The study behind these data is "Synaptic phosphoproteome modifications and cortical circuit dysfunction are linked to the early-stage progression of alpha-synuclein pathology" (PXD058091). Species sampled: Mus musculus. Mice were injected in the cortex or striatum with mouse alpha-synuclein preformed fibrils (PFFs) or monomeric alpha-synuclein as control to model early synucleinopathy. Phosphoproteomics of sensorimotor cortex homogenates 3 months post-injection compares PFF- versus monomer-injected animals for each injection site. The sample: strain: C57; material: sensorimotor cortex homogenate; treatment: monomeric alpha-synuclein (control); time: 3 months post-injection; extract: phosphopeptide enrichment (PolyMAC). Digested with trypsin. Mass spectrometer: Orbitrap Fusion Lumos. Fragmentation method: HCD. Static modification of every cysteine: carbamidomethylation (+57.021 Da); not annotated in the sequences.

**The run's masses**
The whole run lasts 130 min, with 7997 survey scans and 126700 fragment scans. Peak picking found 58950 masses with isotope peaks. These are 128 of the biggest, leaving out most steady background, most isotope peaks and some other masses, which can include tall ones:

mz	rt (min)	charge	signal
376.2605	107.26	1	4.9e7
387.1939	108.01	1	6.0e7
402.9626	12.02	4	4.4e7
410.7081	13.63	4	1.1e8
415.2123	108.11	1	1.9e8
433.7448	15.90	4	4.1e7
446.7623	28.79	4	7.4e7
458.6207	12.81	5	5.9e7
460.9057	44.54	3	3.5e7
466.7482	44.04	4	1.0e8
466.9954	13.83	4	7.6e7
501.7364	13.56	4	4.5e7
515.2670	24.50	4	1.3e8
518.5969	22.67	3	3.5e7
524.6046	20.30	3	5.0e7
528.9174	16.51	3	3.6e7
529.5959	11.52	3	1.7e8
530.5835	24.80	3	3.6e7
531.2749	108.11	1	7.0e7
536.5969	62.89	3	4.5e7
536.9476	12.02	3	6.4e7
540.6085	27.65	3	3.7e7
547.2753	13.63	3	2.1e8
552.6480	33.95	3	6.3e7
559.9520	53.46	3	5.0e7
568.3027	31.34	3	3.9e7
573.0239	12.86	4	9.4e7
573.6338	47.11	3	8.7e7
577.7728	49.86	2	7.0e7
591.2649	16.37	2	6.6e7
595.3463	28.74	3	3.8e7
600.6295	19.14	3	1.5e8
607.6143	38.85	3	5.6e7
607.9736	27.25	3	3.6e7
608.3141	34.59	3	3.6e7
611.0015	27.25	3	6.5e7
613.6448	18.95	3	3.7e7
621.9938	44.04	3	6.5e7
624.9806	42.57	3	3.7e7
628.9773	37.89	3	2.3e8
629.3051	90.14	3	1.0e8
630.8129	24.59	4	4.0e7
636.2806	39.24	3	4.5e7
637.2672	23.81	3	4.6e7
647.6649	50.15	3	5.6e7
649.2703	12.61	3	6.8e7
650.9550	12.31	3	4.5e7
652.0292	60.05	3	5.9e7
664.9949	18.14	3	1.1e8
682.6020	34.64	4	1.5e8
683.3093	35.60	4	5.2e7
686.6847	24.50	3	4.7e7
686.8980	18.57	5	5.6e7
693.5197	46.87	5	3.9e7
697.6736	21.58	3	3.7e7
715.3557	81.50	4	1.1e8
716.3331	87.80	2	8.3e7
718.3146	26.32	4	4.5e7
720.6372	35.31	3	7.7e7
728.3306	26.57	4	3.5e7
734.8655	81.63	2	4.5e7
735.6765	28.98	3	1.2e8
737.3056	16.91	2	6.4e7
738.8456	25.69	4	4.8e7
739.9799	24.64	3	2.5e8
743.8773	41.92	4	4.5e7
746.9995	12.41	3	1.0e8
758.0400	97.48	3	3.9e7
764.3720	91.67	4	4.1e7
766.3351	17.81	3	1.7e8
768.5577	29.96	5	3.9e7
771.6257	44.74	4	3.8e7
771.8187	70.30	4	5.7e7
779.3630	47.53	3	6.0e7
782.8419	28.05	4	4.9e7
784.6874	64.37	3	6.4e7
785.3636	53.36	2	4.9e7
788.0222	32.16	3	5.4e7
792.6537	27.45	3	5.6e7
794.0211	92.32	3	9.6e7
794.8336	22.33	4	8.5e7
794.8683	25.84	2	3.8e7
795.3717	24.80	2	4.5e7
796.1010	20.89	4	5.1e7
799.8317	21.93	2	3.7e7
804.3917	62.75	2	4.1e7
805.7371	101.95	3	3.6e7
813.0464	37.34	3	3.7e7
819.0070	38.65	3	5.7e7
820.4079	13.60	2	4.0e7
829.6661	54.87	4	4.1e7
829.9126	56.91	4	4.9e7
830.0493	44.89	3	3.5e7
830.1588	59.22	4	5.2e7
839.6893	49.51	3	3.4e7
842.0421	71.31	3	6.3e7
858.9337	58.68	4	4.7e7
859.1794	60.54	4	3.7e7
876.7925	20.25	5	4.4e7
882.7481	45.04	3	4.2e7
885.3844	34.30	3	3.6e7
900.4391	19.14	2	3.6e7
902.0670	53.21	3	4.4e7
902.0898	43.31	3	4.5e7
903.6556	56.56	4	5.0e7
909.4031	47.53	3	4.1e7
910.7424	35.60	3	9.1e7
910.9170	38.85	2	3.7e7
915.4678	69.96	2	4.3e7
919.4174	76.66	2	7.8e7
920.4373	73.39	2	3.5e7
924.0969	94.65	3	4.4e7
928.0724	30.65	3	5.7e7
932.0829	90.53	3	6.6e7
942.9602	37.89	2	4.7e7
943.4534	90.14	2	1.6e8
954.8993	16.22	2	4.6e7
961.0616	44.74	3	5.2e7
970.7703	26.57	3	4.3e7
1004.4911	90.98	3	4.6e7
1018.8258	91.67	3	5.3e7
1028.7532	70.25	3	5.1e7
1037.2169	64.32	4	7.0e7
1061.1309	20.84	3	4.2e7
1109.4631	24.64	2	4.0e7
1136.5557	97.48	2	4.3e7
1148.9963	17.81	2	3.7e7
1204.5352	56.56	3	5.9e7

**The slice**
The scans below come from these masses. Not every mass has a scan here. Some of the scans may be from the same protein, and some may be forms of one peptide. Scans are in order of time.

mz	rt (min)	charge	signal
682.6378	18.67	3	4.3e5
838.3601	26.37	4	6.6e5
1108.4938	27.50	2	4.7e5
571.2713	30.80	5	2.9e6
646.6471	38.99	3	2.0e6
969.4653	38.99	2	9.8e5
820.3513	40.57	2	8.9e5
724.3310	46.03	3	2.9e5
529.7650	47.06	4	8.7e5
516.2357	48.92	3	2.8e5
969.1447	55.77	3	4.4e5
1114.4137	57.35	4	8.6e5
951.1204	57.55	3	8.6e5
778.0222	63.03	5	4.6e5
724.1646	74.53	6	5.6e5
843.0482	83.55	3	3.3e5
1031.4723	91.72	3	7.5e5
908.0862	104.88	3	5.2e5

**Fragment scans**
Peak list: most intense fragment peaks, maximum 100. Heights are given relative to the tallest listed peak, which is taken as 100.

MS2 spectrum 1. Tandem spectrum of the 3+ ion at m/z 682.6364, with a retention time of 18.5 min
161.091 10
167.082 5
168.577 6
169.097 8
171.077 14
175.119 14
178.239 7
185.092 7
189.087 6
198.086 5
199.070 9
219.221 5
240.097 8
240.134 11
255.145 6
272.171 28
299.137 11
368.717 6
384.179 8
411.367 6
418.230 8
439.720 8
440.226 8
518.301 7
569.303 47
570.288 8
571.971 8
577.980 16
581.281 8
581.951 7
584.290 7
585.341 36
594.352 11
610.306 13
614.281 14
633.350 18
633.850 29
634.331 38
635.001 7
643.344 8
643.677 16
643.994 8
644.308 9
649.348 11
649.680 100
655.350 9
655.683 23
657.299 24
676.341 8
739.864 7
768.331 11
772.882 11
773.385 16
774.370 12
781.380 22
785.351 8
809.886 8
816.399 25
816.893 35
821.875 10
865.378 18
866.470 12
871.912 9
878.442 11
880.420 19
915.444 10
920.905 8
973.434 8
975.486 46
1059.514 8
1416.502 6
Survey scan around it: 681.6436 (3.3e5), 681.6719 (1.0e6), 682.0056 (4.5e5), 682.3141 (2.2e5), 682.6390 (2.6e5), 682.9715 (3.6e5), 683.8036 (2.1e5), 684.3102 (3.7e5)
Likeliest peptide: STQSGSERAS(+79.97)PPPDAPEPR [0.85]; alternatively STQSGS(+79.97)ERASPPPDAPEPR [0.15]
Fragment matches, assuming the first:
161.091 → a2
171.077 → b2-H2O
175.119 → y1
189.087 → b2
255.145 → y2-NH3
272.171 → y2
299.137 → b3-H2O
439.720 → y8(2+)
440.226 → y8(2+)+i
569.303 → y5
772.882 → y15-H3PO4(2+)
773.385 → y15-H3PO4(2+)+i
781.380 → y7
816.399 → y16-H3PO4(2+)
865.378 → y16(2+)
878.442 → y8
880.420 → y17-H3PO4(2+)
920.905 → y17-NH3(2+)
973.434 → b10-H3PO4
975.486 → y9

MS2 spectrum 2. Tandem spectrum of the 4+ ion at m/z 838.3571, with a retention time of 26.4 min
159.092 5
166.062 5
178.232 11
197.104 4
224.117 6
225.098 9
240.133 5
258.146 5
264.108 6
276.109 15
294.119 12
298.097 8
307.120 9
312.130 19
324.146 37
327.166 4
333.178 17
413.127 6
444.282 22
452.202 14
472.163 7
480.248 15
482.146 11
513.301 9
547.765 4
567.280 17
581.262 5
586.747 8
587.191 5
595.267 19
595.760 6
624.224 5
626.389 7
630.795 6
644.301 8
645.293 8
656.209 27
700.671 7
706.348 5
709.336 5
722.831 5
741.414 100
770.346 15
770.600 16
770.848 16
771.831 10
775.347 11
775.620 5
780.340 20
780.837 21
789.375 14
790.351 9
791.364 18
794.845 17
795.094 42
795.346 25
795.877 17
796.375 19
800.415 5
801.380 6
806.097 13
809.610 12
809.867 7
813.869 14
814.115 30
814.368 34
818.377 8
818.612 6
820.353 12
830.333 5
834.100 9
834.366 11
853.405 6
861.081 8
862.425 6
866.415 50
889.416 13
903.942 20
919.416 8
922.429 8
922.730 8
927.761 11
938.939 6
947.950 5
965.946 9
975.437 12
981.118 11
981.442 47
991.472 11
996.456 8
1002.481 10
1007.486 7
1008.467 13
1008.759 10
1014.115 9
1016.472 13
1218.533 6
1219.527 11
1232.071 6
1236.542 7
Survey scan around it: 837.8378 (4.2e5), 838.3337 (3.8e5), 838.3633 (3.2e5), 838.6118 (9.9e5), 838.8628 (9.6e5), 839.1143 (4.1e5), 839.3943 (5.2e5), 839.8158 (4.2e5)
Likeliest peptide: SSHCDS(+79.97)PPRSQTPQDTNRAEIDSHSFGEK [0.85]
Fragment matches:
258.146 → y2-H2O
294.119 → b3-H2O
312.130 → b3
327.166 → QTP internal
333.178 → y3
413.127 → HCD internal
472.163 → b4
480.248 → y4
567.280 → y5
587.191 → b5
644.301 → y17(3+)
656.209 → b6-H3PO4
791.364 → y7
794.845 → y27(4+)
795.094 → y27(4+)+i
795.346 → y27(4+)+2i
795.877 → y14(2+)
796.375 → y14(2+)+i
813.869 → precursor-H3PO4(4+)
814.115 → precursor-H3PO4(4+)+i
814.368 → precursor-H3PO4(4+)+2i
834.100 → precursor-NH3(4+)
853.405 → y15(2+)
866.415 → y23(3+)
965.946 → y17(2+)
1007.486 → y18-H2O(2+)
1016.472 → y18(2+)

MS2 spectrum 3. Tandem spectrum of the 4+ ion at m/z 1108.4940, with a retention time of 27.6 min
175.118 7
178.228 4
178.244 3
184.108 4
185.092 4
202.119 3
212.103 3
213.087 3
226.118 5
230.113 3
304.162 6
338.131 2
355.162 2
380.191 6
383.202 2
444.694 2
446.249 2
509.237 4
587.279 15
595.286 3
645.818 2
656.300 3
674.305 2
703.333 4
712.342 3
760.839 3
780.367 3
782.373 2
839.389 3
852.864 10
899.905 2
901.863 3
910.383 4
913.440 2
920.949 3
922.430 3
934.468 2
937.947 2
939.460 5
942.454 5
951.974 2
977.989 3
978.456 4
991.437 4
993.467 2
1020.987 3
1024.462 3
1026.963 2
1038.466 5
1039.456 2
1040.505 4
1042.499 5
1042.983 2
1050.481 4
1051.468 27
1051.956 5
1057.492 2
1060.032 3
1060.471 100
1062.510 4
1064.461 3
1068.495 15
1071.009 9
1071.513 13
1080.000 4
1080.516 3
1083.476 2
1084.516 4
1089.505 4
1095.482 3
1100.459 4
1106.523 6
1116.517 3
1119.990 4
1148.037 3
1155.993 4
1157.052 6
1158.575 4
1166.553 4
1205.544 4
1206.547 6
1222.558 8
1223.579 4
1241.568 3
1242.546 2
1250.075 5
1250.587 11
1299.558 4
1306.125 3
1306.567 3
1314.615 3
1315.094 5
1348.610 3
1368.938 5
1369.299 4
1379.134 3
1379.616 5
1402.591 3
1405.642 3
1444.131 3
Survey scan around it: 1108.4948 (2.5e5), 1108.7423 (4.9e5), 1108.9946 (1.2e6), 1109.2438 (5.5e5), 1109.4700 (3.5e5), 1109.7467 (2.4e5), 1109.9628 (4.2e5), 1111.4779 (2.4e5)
Likeliest peptide: QTPERPTEEPGPQEEEGETAGEAPQVHHAATERTS(+79.97)PGEER [0.60]; alternatively QTPERPTEEPGPQEEEGETAGEAPQVHHAAT(+79.97)ERTSPGEER [0.15]; alternatively QTPERPTEEPGPQEEEGETAGEAPQVHHAATERT(+79.97)SPGEER [0.10]
Fragment matches, assuming the first:
175.118 → y1
202.119 → a2
212.103 → b2-H2O
213.087 → b2-NH3
230.113 → b2
304.162 → y2
355.162 → PQE internal
380.191 → PGPQ internal
383.202 → PER internal
509.237 → PGPQE internal
587.279 → y5
595.286 → b5-NH3
656.300 → y6-H3PO4
760.839 → y13(2+)
780.367 → b14-NH3(2+)
913.440 → y8-H3PO4
922.430 → b8-NH3
939.460 → b8
942.454 → y17-H3PO4(2+)
977.989 → y18-H3PO4(2+)
991.437 → y17(2+)
1026.963 → y18(2+)
1040.505 → a9
1042.499 → y9-H3PO4
1050.481 → b9-H2O
1051.468 → b9-NH3
1068.495 → b9
1071.009 → y20-H3PO4(2+)
1071.513 → y20-H3PO4(2+)+i
1106.523 → y21-H3PO4(2+)
1119.990 → y20(2+)
1157.052 → y22-H3PO4(2+)
1205.544 → b11-NH3
1206.547 → b11-NH3+i
1222.558 → b11
1250.075 → y24-H3PO4(2+)
1250.587 → y24-H3PO4(2+)+i
1314.615 → y25-H3PO4(2+)
1368.938 → y37(3+)
1379.134 → b26-NH3(2+)

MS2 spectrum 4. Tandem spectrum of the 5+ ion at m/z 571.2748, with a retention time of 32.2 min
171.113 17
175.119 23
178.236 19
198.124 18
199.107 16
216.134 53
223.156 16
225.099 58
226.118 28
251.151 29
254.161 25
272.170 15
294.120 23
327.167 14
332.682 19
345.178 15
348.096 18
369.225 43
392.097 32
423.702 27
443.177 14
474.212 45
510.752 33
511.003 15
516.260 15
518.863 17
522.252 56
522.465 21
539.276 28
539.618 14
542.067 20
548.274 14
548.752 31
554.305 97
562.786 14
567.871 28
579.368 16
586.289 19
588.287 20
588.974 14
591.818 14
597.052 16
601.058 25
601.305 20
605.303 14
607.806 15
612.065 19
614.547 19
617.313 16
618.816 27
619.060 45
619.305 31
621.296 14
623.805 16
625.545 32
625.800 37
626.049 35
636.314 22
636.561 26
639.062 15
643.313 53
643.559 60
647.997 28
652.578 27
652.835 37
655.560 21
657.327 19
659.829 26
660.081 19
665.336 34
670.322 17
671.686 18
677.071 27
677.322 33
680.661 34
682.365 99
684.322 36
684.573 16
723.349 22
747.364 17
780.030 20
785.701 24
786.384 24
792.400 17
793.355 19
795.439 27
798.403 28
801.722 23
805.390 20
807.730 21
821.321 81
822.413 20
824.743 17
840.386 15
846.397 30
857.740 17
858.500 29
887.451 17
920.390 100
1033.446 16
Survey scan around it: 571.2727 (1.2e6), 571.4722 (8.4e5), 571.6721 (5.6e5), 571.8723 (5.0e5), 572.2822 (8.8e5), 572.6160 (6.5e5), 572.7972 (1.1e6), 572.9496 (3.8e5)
Likeliest peptide: none found

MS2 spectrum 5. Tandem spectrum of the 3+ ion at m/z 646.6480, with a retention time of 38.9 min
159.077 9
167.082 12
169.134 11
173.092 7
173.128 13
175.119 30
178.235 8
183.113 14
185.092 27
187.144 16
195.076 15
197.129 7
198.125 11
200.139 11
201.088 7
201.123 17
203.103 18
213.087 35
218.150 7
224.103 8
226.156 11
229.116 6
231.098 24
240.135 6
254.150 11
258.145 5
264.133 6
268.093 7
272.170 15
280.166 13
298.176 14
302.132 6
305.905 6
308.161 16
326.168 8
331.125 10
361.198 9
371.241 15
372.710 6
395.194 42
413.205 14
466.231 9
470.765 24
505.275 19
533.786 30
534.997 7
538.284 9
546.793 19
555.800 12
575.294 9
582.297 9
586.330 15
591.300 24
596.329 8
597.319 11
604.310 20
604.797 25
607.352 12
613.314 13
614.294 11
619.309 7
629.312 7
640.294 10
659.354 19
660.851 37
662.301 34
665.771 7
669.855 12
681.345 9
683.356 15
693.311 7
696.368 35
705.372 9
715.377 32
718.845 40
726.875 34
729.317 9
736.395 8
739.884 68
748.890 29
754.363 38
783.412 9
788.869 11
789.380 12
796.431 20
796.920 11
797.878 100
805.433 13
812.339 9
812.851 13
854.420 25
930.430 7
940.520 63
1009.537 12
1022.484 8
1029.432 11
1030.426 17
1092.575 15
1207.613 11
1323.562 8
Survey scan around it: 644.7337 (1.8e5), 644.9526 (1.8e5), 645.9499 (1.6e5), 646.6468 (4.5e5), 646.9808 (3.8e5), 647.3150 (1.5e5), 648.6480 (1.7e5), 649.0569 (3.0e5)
Likeliest peptide: ETISAIDTS(+79.97)PKENTPVR [0.98]
Fragment matches:
159.077 → SA internal
169.134 → PV-CO internal
173.128 → IS-CO internal
175.119 → y1
183.113 → IS-H2O internal
197.129 → PV internal
201.123 → IS internal
203.103 → a2
213.087 → b2-H2O
226.156 → PK internal
231.098 → b2
240.135 → KE-H2O internal
258.145 → KE internal
280.166 → TPV-H2O internal
298.176 → TPV internal
326.168 → b3-H2O
371.241 → y3
413.205 → b4-H2O
470.765 → y8(2+)
505.275 → y9-H3PO4(2+)
555.800 → y10-H3PO4(2+)
586.330 → y5
597.319 → b6-H2O
613.314 → y11-H3PO4(2+)
662.301 → y11(2+)
669.855 → y12-H3PO4(2+)
705.372 → y13-H3PO4(2+)
715.377 → y6
718.845 → y12(2+)
748.890 → y14-H3PO4(2+)
754.363 → y13(2+)
788.869 → y14-H2O(2+)
797.878 → y14(2+)
805.433 → y15-H3PO4(2+)
854.420 → y15(2+)
940.520 → y8
1009.537 → y9-H3PO4

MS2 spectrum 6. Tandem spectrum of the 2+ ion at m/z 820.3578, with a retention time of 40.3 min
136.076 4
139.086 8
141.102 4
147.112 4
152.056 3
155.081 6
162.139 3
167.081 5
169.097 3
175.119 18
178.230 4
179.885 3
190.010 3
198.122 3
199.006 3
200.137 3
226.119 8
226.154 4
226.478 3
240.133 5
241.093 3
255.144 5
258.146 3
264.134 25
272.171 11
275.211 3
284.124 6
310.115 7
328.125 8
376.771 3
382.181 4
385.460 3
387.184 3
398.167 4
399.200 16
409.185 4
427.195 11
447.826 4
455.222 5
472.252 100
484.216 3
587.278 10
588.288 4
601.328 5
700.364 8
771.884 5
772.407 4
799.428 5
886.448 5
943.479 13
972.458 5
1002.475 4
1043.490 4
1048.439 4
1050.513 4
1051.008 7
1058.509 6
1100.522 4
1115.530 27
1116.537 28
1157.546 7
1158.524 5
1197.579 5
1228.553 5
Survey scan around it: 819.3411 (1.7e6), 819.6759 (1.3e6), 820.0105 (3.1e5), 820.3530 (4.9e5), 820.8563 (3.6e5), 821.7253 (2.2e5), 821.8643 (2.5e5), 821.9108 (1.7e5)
Likeliest peptide: S(+79.97)GGGSVGN(+0.98)GSVLDPAER [0.90]
Fragment matches:
141.102 → PA-CO internal
169.097 → PA internal
175.119 → y1
241.093 → b4-H3PO4
284.124 → DPA internal
328.125 → b5-H3PO4
427.195 → b6-H3PO4
455.222 → y4-NH3
472.252 → y4
484.216 → b7-H3PO4
587.278 → y5
700.364 → y6
799.428 → y7
943.479 → y9
1058.509 → y10
1115.530 → y11
1116.537 → y11+i
1197.579 → y12-NH3

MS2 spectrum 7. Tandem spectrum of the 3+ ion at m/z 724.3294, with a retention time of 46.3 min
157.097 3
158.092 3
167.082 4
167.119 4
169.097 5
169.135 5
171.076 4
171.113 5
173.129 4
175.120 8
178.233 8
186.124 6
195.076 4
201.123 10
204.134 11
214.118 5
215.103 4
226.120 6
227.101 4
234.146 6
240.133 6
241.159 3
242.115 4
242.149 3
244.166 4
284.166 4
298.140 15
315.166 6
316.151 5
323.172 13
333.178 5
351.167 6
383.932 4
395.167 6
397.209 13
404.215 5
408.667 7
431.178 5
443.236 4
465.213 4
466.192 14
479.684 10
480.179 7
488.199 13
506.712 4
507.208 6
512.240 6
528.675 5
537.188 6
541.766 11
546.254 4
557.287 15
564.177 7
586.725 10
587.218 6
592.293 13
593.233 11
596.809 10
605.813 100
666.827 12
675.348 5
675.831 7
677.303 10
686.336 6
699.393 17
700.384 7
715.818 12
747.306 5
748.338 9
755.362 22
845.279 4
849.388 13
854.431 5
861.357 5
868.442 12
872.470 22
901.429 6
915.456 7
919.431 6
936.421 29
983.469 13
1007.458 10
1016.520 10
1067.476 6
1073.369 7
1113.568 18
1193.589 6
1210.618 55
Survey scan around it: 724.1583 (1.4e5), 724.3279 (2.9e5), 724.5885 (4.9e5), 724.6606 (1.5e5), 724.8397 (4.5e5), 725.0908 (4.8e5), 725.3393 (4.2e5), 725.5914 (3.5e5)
Likeliest peptide: NKSVS(+79.97)PTVNPMSTAMQNER [0.70]; alternatively NKSVSPT(+79.97)VNPMSTAMQNER [0.10]; alternatively NKS(+79.97)VSPTVNPMSTAMQNER [0.10]
Fragment matches, assuming the first:
158.092 → y1-NH3
175.120 → y1
226.120 → b2-NH3
546.254 → y4
677.303 → y5
748.338 → y6
849.388 → y7
936.421 → y8
1007.458 → b9
1067.476 → y9

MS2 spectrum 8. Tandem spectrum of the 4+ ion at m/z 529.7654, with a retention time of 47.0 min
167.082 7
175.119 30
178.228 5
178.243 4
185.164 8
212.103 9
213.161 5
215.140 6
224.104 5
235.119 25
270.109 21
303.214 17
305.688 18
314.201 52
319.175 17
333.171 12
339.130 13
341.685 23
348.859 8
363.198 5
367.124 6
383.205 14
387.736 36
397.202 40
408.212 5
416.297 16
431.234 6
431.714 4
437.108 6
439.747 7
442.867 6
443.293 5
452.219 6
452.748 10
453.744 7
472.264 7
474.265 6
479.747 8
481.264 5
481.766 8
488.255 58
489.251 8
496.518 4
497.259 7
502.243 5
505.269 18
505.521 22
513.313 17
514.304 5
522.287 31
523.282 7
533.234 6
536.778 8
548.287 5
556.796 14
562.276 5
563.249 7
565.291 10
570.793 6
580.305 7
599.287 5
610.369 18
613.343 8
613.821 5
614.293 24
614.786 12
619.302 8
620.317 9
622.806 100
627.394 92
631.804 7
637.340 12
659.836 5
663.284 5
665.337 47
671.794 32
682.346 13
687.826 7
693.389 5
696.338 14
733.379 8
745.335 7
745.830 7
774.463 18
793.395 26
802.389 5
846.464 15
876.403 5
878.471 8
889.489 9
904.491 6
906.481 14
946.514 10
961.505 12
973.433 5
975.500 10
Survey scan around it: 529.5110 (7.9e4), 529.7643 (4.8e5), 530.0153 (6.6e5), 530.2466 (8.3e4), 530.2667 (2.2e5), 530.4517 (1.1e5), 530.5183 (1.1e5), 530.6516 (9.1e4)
Likeliest peptide: IEREHQIS(+79.97)PGDFPNLKR [0.99]
Fragment matches:
175.119 → y1
212.103 → PN internal
215.140 → a2
270.109 → PGD internal
303.214 → y2
305.688 → y5-NH3(2+)
314.201 → y5(2+)
333.171 → b5(2+)
387.736 → y6(2+)
397.202 → b6(2+)
416.297 → y3
437.108 → S(+79.97)PGD internal
453.744 → b7(2+)
488.255 → b8-H3PO4(2+)
505.269 → precursor-H3PO4(4+)
505.521 → precursor-H3PO4(4+)+i
513.313 → y4-NH3
522.287 → y9(2+)
536.778 → b9-H3PO4(2+)
556.796 → y10-H3PO4(2+)
565.291 → b10-H3PO4(2+)
610.369 → y5-NH3
613.343 → y11-H3PO4(2+)
622.806 → b11-H3PO4(2+)
627.394 → y5
637.340 → a5
663.284 → b11-NH3(2+)
665.337 → b5
671.794 → b11(2+)
696.338 → b12-H3PO4(2+)
745.335 → b12(2+)
774.463 → y6
793.395 → b6
889.489 → y7
906.481 → b7
946.514 → y8
975.500 → b8-H3PO4

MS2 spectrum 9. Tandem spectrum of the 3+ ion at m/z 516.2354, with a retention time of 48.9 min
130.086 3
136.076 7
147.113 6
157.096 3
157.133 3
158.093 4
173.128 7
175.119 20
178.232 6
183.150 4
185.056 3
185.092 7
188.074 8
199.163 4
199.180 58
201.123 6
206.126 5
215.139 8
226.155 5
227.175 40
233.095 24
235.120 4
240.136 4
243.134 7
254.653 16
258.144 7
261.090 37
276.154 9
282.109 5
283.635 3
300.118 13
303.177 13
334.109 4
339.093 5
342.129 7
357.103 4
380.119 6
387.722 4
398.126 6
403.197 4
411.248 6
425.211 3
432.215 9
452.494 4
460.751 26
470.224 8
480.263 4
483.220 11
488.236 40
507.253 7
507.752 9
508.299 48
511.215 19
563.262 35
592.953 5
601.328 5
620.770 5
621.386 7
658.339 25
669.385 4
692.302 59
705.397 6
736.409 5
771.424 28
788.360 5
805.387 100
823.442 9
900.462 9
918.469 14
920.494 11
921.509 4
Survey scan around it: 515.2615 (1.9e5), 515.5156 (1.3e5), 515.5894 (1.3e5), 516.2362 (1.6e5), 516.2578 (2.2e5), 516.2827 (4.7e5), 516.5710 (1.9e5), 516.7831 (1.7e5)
Likeliest peptide: SSDS(+79.97)GLPSDIPHVR [0.35]; alternatively S(+79.97)SDSGLPSDIPHVR [0.30]; alternatively SS(+79.97)DSGLPSDIPHVR [0.30]
Fragment matches, assuming the first:
158.093 → y1-NH3
175.119 → y1
206.126 → y3(2+)
254.653 → y4(2+)
411.248 → y3
460.751 → y8(2+)
508.299 → y4
621.386 → y5
736.409 → y6
823.442 → y7
920.494 → y8
Likely co-fragmented peptide: LLIEMEQR [z=2] - b2 227.175, y2 303.177, y4 563.262, y5 692.302, y6 805.387, y7 918.469

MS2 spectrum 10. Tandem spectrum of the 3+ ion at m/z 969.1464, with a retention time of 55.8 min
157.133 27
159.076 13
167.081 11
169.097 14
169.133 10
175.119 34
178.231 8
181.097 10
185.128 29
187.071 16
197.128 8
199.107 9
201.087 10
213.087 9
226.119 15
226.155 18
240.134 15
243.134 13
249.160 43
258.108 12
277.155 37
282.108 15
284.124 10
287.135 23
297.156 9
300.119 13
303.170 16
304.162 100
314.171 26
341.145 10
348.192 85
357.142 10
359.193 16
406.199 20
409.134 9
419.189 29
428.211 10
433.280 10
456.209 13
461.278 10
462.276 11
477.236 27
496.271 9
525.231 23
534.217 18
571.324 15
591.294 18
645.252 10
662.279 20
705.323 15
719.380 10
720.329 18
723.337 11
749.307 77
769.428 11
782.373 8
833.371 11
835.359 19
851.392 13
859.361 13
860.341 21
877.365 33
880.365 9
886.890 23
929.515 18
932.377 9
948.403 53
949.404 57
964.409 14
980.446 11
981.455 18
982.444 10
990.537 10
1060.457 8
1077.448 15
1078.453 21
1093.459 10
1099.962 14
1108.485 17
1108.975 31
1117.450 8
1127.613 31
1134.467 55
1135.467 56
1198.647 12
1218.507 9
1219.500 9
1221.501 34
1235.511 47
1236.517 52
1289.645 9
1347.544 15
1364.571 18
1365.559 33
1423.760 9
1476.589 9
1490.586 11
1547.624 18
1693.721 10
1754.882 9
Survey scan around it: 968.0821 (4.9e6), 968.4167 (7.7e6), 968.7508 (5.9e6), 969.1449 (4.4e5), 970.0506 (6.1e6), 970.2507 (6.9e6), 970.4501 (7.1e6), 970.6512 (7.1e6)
Likeliest peptide: TGQAGSLSGS(+79.97)PKPFSPQAPTPIMTKPDK [0.30]; alternatively TGQAGS(+79.97)LSGSPKPFSPQAPTPIMTKPDK [0.30]; alternatively TGQAGSLS(+79.97)GSPKPFSPQAPTPIMTKPDK [0.20]; alternatively TGQAGSLSGSPKPFS(+79.97)PQAPTPIMTKPDK [0.10]
Fragment matches, assuming the first:
159.076 → b2
287.135 → b3
341.145 → b4-NH3
359.193 → y3
719.380 → y6
929.515 → y8
980.446 → b20-NH3(2+)
990.537 → y18(2+)
1127.613 → y10
1198.647 → y11
1423.760 → y13

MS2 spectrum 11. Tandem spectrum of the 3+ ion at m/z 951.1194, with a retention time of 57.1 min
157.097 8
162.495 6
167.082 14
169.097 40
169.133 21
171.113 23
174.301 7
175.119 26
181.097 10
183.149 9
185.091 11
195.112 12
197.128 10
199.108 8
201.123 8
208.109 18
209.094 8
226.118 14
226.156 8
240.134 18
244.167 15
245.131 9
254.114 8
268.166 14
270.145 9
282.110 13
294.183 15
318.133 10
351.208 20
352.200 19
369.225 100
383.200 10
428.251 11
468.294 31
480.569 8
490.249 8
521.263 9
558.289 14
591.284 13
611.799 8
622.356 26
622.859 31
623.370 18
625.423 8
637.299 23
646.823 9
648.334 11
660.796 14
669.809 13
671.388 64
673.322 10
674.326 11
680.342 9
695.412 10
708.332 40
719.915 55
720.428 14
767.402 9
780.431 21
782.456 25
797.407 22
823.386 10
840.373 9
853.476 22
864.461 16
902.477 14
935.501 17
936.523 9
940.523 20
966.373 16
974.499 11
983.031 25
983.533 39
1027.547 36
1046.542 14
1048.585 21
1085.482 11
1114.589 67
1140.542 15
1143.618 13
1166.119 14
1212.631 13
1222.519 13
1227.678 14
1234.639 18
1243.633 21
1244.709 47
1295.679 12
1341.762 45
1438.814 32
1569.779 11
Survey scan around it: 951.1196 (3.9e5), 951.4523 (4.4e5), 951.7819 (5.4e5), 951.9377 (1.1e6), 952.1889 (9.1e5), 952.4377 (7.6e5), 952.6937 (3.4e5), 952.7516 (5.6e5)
Likeliest peptide: AVSS(+79.97)PPTS(+79.97)PRPGSAATISSSASNIVPPR [0.40]; alternatively AVS(+79.97)SPPTS(+79.97)PRPGSAATISSSASNIVPPR [0.20]; alternatively AVS(+79.97)S(+79.97)PPTSPRPGSAATISSSASNIVPPR [0.10]; alternatively AVSS(+79.97)PPT(+79.97)SPRPGSAATISSSASNIVPPR [0.05]
Fragment matches, assuming the first:
171.113 → b2
175.119 → y1
240.134 → b3-H2O
294.183 → VPP internal
352.200 → y3-NH3
369.225 → y3
468.294 → y4
782.456 → y7
940.523 → y9
983.031 → y20(2+)
983.533 → y20(2+)+i
1027.547 → y10
1114.589 → y11
1227.678 → y12

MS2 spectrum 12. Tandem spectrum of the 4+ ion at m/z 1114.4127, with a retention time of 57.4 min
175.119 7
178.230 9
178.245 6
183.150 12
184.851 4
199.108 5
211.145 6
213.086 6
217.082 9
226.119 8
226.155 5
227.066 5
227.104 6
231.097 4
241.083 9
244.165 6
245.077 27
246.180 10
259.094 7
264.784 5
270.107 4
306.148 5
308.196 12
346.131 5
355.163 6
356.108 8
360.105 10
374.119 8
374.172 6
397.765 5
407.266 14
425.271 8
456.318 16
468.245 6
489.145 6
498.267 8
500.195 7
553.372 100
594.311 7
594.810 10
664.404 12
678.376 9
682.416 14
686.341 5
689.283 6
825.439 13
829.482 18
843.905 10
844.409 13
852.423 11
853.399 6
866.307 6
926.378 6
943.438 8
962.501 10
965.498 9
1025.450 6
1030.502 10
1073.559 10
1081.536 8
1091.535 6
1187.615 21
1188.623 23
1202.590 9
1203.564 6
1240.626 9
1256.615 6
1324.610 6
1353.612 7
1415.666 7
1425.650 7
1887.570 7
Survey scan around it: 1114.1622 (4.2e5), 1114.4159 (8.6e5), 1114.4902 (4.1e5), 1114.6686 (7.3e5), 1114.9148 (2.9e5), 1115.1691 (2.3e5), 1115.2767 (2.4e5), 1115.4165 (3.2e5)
Likeliest peptide: NAKKEDS(+79.97)DEDEDEEDEDDSDEDEDDEEEDEFEPPIVK as its M+1 isotope [0.30]; alternatively NAKKEDSDEDEDEEDEDDS(+79.97)DEDEDDEEEDEFEPPIVK as its M+1 isotope [0.25]
Fragment matches, assuming the first:
246.180 → y2
308.196 → PPI internal
356.108 → EDE-H2O internal
360.105 → DED internal
374.119 → EDE internal
374.172 → FEP internal
407.266 → PPIV internal
456.318 → y4
489.145 → DEDE internal
553.372 → y5
664.404 → y6-H2O
682.416 → y6
686.341 → b6
829.482 → y7
1073.559 → y9
1202.590 → y10

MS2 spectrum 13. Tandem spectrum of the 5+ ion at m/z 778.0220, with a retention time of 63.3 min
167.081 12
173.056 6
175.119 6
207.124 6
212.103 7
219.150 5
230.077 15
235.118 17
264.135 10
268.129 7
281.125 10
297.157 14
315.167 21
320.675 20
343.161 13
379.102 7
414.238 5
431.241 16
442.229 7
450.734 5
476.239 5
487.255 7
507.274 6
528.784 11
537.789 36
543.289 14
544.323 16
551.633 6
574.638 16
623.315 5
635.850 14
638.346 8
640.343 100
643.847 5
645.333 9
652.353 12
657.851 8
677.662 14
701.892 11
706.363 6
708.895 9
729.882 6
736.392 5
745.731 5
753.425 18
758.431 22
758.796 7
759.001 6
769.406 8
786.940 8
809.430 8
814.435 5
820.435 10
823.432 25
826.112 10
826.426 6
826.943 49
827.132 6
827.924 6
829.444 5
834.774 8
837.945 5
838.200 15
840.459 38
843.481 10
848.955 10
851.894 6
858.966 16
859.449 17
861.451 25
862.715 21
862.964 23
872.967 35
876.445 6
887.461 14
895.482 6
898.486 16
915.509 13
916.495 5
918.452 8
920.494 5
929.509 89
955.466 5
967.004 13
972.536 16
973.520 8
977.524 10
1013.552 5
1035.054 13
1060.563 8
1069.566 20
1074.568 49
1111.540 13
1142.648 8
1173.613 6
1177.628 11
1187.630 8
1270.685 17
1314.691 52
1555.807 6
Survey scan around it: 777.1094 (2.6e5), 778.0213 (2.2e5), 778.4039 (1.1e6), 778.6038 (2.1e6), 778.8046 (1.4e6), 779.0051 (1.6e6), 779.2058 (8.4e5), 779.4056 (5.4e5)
Likeliest peptide: no peptide assigned

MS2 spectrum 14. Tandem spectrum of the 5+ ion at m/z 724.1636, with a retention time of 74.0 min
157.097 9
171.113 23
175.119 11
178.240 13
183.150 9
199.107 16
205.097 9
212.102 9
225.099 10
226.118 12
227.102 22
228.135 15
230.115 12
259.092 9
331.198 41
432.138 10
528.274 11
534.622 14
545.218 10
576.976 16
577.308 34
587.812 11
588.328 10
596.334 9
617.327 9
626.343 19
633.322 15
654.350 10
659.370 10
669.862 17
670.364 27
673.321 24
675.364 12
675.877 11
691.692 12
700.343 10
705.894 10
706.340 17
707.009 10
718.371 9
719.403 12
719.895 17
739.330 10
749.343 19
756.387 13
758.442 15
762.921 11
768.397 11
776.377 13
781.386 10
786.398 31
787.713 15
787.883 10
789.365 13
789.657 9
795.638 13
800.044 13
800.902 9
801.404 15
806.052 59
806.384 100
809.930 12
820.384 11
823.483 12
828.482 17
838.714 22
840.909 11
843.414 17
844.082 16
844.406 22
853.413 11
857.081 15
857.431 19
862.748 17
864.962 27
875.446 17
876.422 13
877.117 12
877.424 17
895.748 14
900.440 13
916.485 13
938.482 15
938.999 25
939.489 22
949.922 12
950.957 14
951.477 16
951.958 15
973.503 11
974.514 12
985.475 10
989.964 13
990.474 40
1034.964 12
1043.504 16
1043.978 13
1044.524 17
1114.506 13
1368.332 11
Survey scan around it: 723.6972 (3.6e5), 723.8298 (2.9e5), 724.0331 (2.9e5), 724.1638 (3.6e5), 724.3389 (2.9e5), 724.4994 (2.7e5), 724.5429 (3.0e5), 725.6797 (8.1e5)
Likeliest peptide: no confident match

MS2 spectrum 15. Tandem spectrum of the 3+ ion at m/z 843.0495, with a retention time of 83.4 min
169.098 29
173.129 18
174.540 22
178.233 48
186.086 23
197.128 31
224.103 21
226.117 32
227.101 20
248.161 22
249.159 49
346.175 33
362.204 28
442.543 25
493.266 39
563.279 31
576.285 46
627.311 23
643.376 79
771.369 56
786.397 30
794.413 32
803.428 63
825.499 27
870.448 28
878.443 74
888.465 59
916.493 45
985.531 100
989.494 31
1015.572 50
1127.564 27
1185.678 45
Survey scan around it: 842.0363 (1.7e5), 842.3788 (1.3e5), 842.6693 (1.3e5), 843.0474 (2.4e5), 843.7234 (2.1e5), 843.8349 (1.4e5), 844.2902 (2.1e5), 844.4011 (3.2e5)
Likeliest peptide: YLS(+79.97)FT(+79.97)PPEKDGFPSGTPALNTK [0.90]
Fragment matches:
248.161 → y2
249.159 → a2
346.175 → b3-H3PO4
362.204 → y3
493.266 → y10(2+)
643.376 → y6
878.443 → y17(2+)
888.465 → y9
985.531 → y10

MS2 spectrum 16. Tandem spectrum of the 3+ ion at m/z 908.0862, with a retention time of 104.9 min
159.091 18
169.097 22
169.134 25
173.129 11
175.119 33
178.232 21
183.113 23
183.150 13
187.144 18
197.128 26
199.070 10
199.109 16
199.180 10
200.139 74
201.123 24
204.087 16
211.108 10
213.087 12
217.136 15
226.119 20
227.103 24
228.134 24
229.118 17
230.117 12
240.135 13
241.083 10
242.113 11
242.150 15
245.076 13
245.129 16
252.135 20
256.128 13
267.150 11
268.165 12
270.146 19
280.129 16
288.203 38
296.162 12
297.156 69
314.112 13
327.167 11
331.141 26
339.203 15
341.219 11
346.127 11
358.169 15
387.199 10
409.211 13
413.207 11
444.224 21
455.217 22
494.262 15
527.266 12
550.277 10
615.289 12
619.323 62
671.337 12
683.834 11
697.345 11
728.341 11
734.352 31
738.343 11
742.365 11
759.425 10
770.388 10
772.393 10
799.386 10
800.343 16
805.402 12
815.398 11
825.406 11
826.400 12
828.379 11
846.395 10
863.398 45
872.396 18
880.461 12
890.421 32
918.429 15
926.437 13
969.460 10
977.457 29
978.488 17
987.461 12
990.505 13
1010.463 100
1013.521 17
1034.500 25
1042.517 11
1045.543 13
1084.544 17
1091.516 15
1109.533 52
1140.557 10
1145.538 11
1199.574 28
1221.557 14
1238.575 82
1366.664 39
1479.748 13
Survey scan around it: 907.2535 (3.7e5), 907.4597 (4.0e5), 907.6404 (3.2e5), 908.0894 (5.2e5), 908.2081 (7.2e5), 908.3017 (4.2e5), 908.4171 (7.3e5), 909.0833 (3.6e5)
Likeliest peptide: NLS(+79.97)FNITEDELKEVFEDAMEIR [0.98]
Fragment matches:
175.119 → y1
200.139 → a2
201.123 → EV-CO internal
211.108 → b2-NH3
228.134 → b2
229.118 → EV internal
245.076 → ED internal
288.203 → y2
297.156 → b3-H3PO4
346.127 → TED internal
444.224 → b4-H3PO4
619.323 → y5
683.834 → y11(2+)
734.352 → y6
772.393 → b7-H3PO4
863.398 → y7
918.429 → y15-NH3(2+)
977.457 → y16(2+)
1010.463 → y8
1091.516 → y9-H2O
1109.533 → y9
1221.557 → y10-NH3
1238.575 → y10
1366.664 → y11
1479.748 → y12

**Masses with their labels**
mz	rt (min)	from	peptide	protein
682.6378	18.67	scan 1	STQSGSERAS(+79.97)PPPDAPEPR (site uncertain)	Mapk4
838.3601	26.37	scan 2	SSHCDS(+79.97)PPRSQTPQDTNRAEIDSHSFGEK	Bnip3
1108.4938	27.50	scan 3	QTPERPTEEPGPQEEEGETAGEAPQVHHAATERTS(+79.97)PGEER (site uncertain)	Sptb
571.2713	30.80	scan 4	unassigned	-
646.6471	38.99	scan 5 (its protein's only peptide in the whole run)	ETISAIDTS(+79.97)PKENTPVR	Shisa6 (rests on one peptide)
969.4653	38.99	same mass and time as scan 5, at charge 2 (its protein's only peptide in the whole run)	ETISAIDTS(+79.97)PKENTPVR	Shisa6 (rests on one peptide)
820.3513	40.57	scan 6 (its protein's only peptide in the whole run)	S(+79.97)GGGSVGN(+0.98)GSVLDPAER	Plec (rests on one peptide)
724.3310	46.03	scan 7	NKSVS(+79.97)PTVNPMSTAMQNER (site uncertain)	Bmpr2
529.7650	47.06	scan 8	IEREHQIS(+79.97)PGDFPNLKR	Ehd3
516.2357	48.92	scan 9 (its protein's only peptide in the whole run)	SSDS(+79.97)GLPSDIPHVR (site uncertain)	Treml1 (rests on one peptide)
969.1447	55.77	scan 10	TGQAGSLSGS(+79.97)PKPFSPQAPTPIMTKPDK (site uncertain)	Zmynd8
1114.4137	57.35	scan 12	NAKKEDS(+79.97)DEDEDEEDEDDSDEDEDDEEEDEFEPPIVK as its M+1 isotope (only a guess)	Ncl, if the peptide is right
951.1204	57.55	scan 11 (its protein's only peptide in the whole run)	AVSS(+79.97)PPTS(+79.97)PRPGSAATISSSASNIVPPR (only a guess)	Srp72, if the peptide is right (rests on one peptide)
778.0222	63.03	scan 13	unassigned	-
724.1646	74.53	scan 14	unassigned	-
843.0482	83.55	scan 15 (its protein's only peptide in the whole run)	YLS(+79.97)FT(+79.97)PPEKDGFPSGTPALNTK	Pak2 (rests on one peptide)
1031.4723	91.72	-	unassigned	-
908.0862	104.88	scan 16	NLS(+79.97)FNITEDELKEVFEDAMEIR	Ncl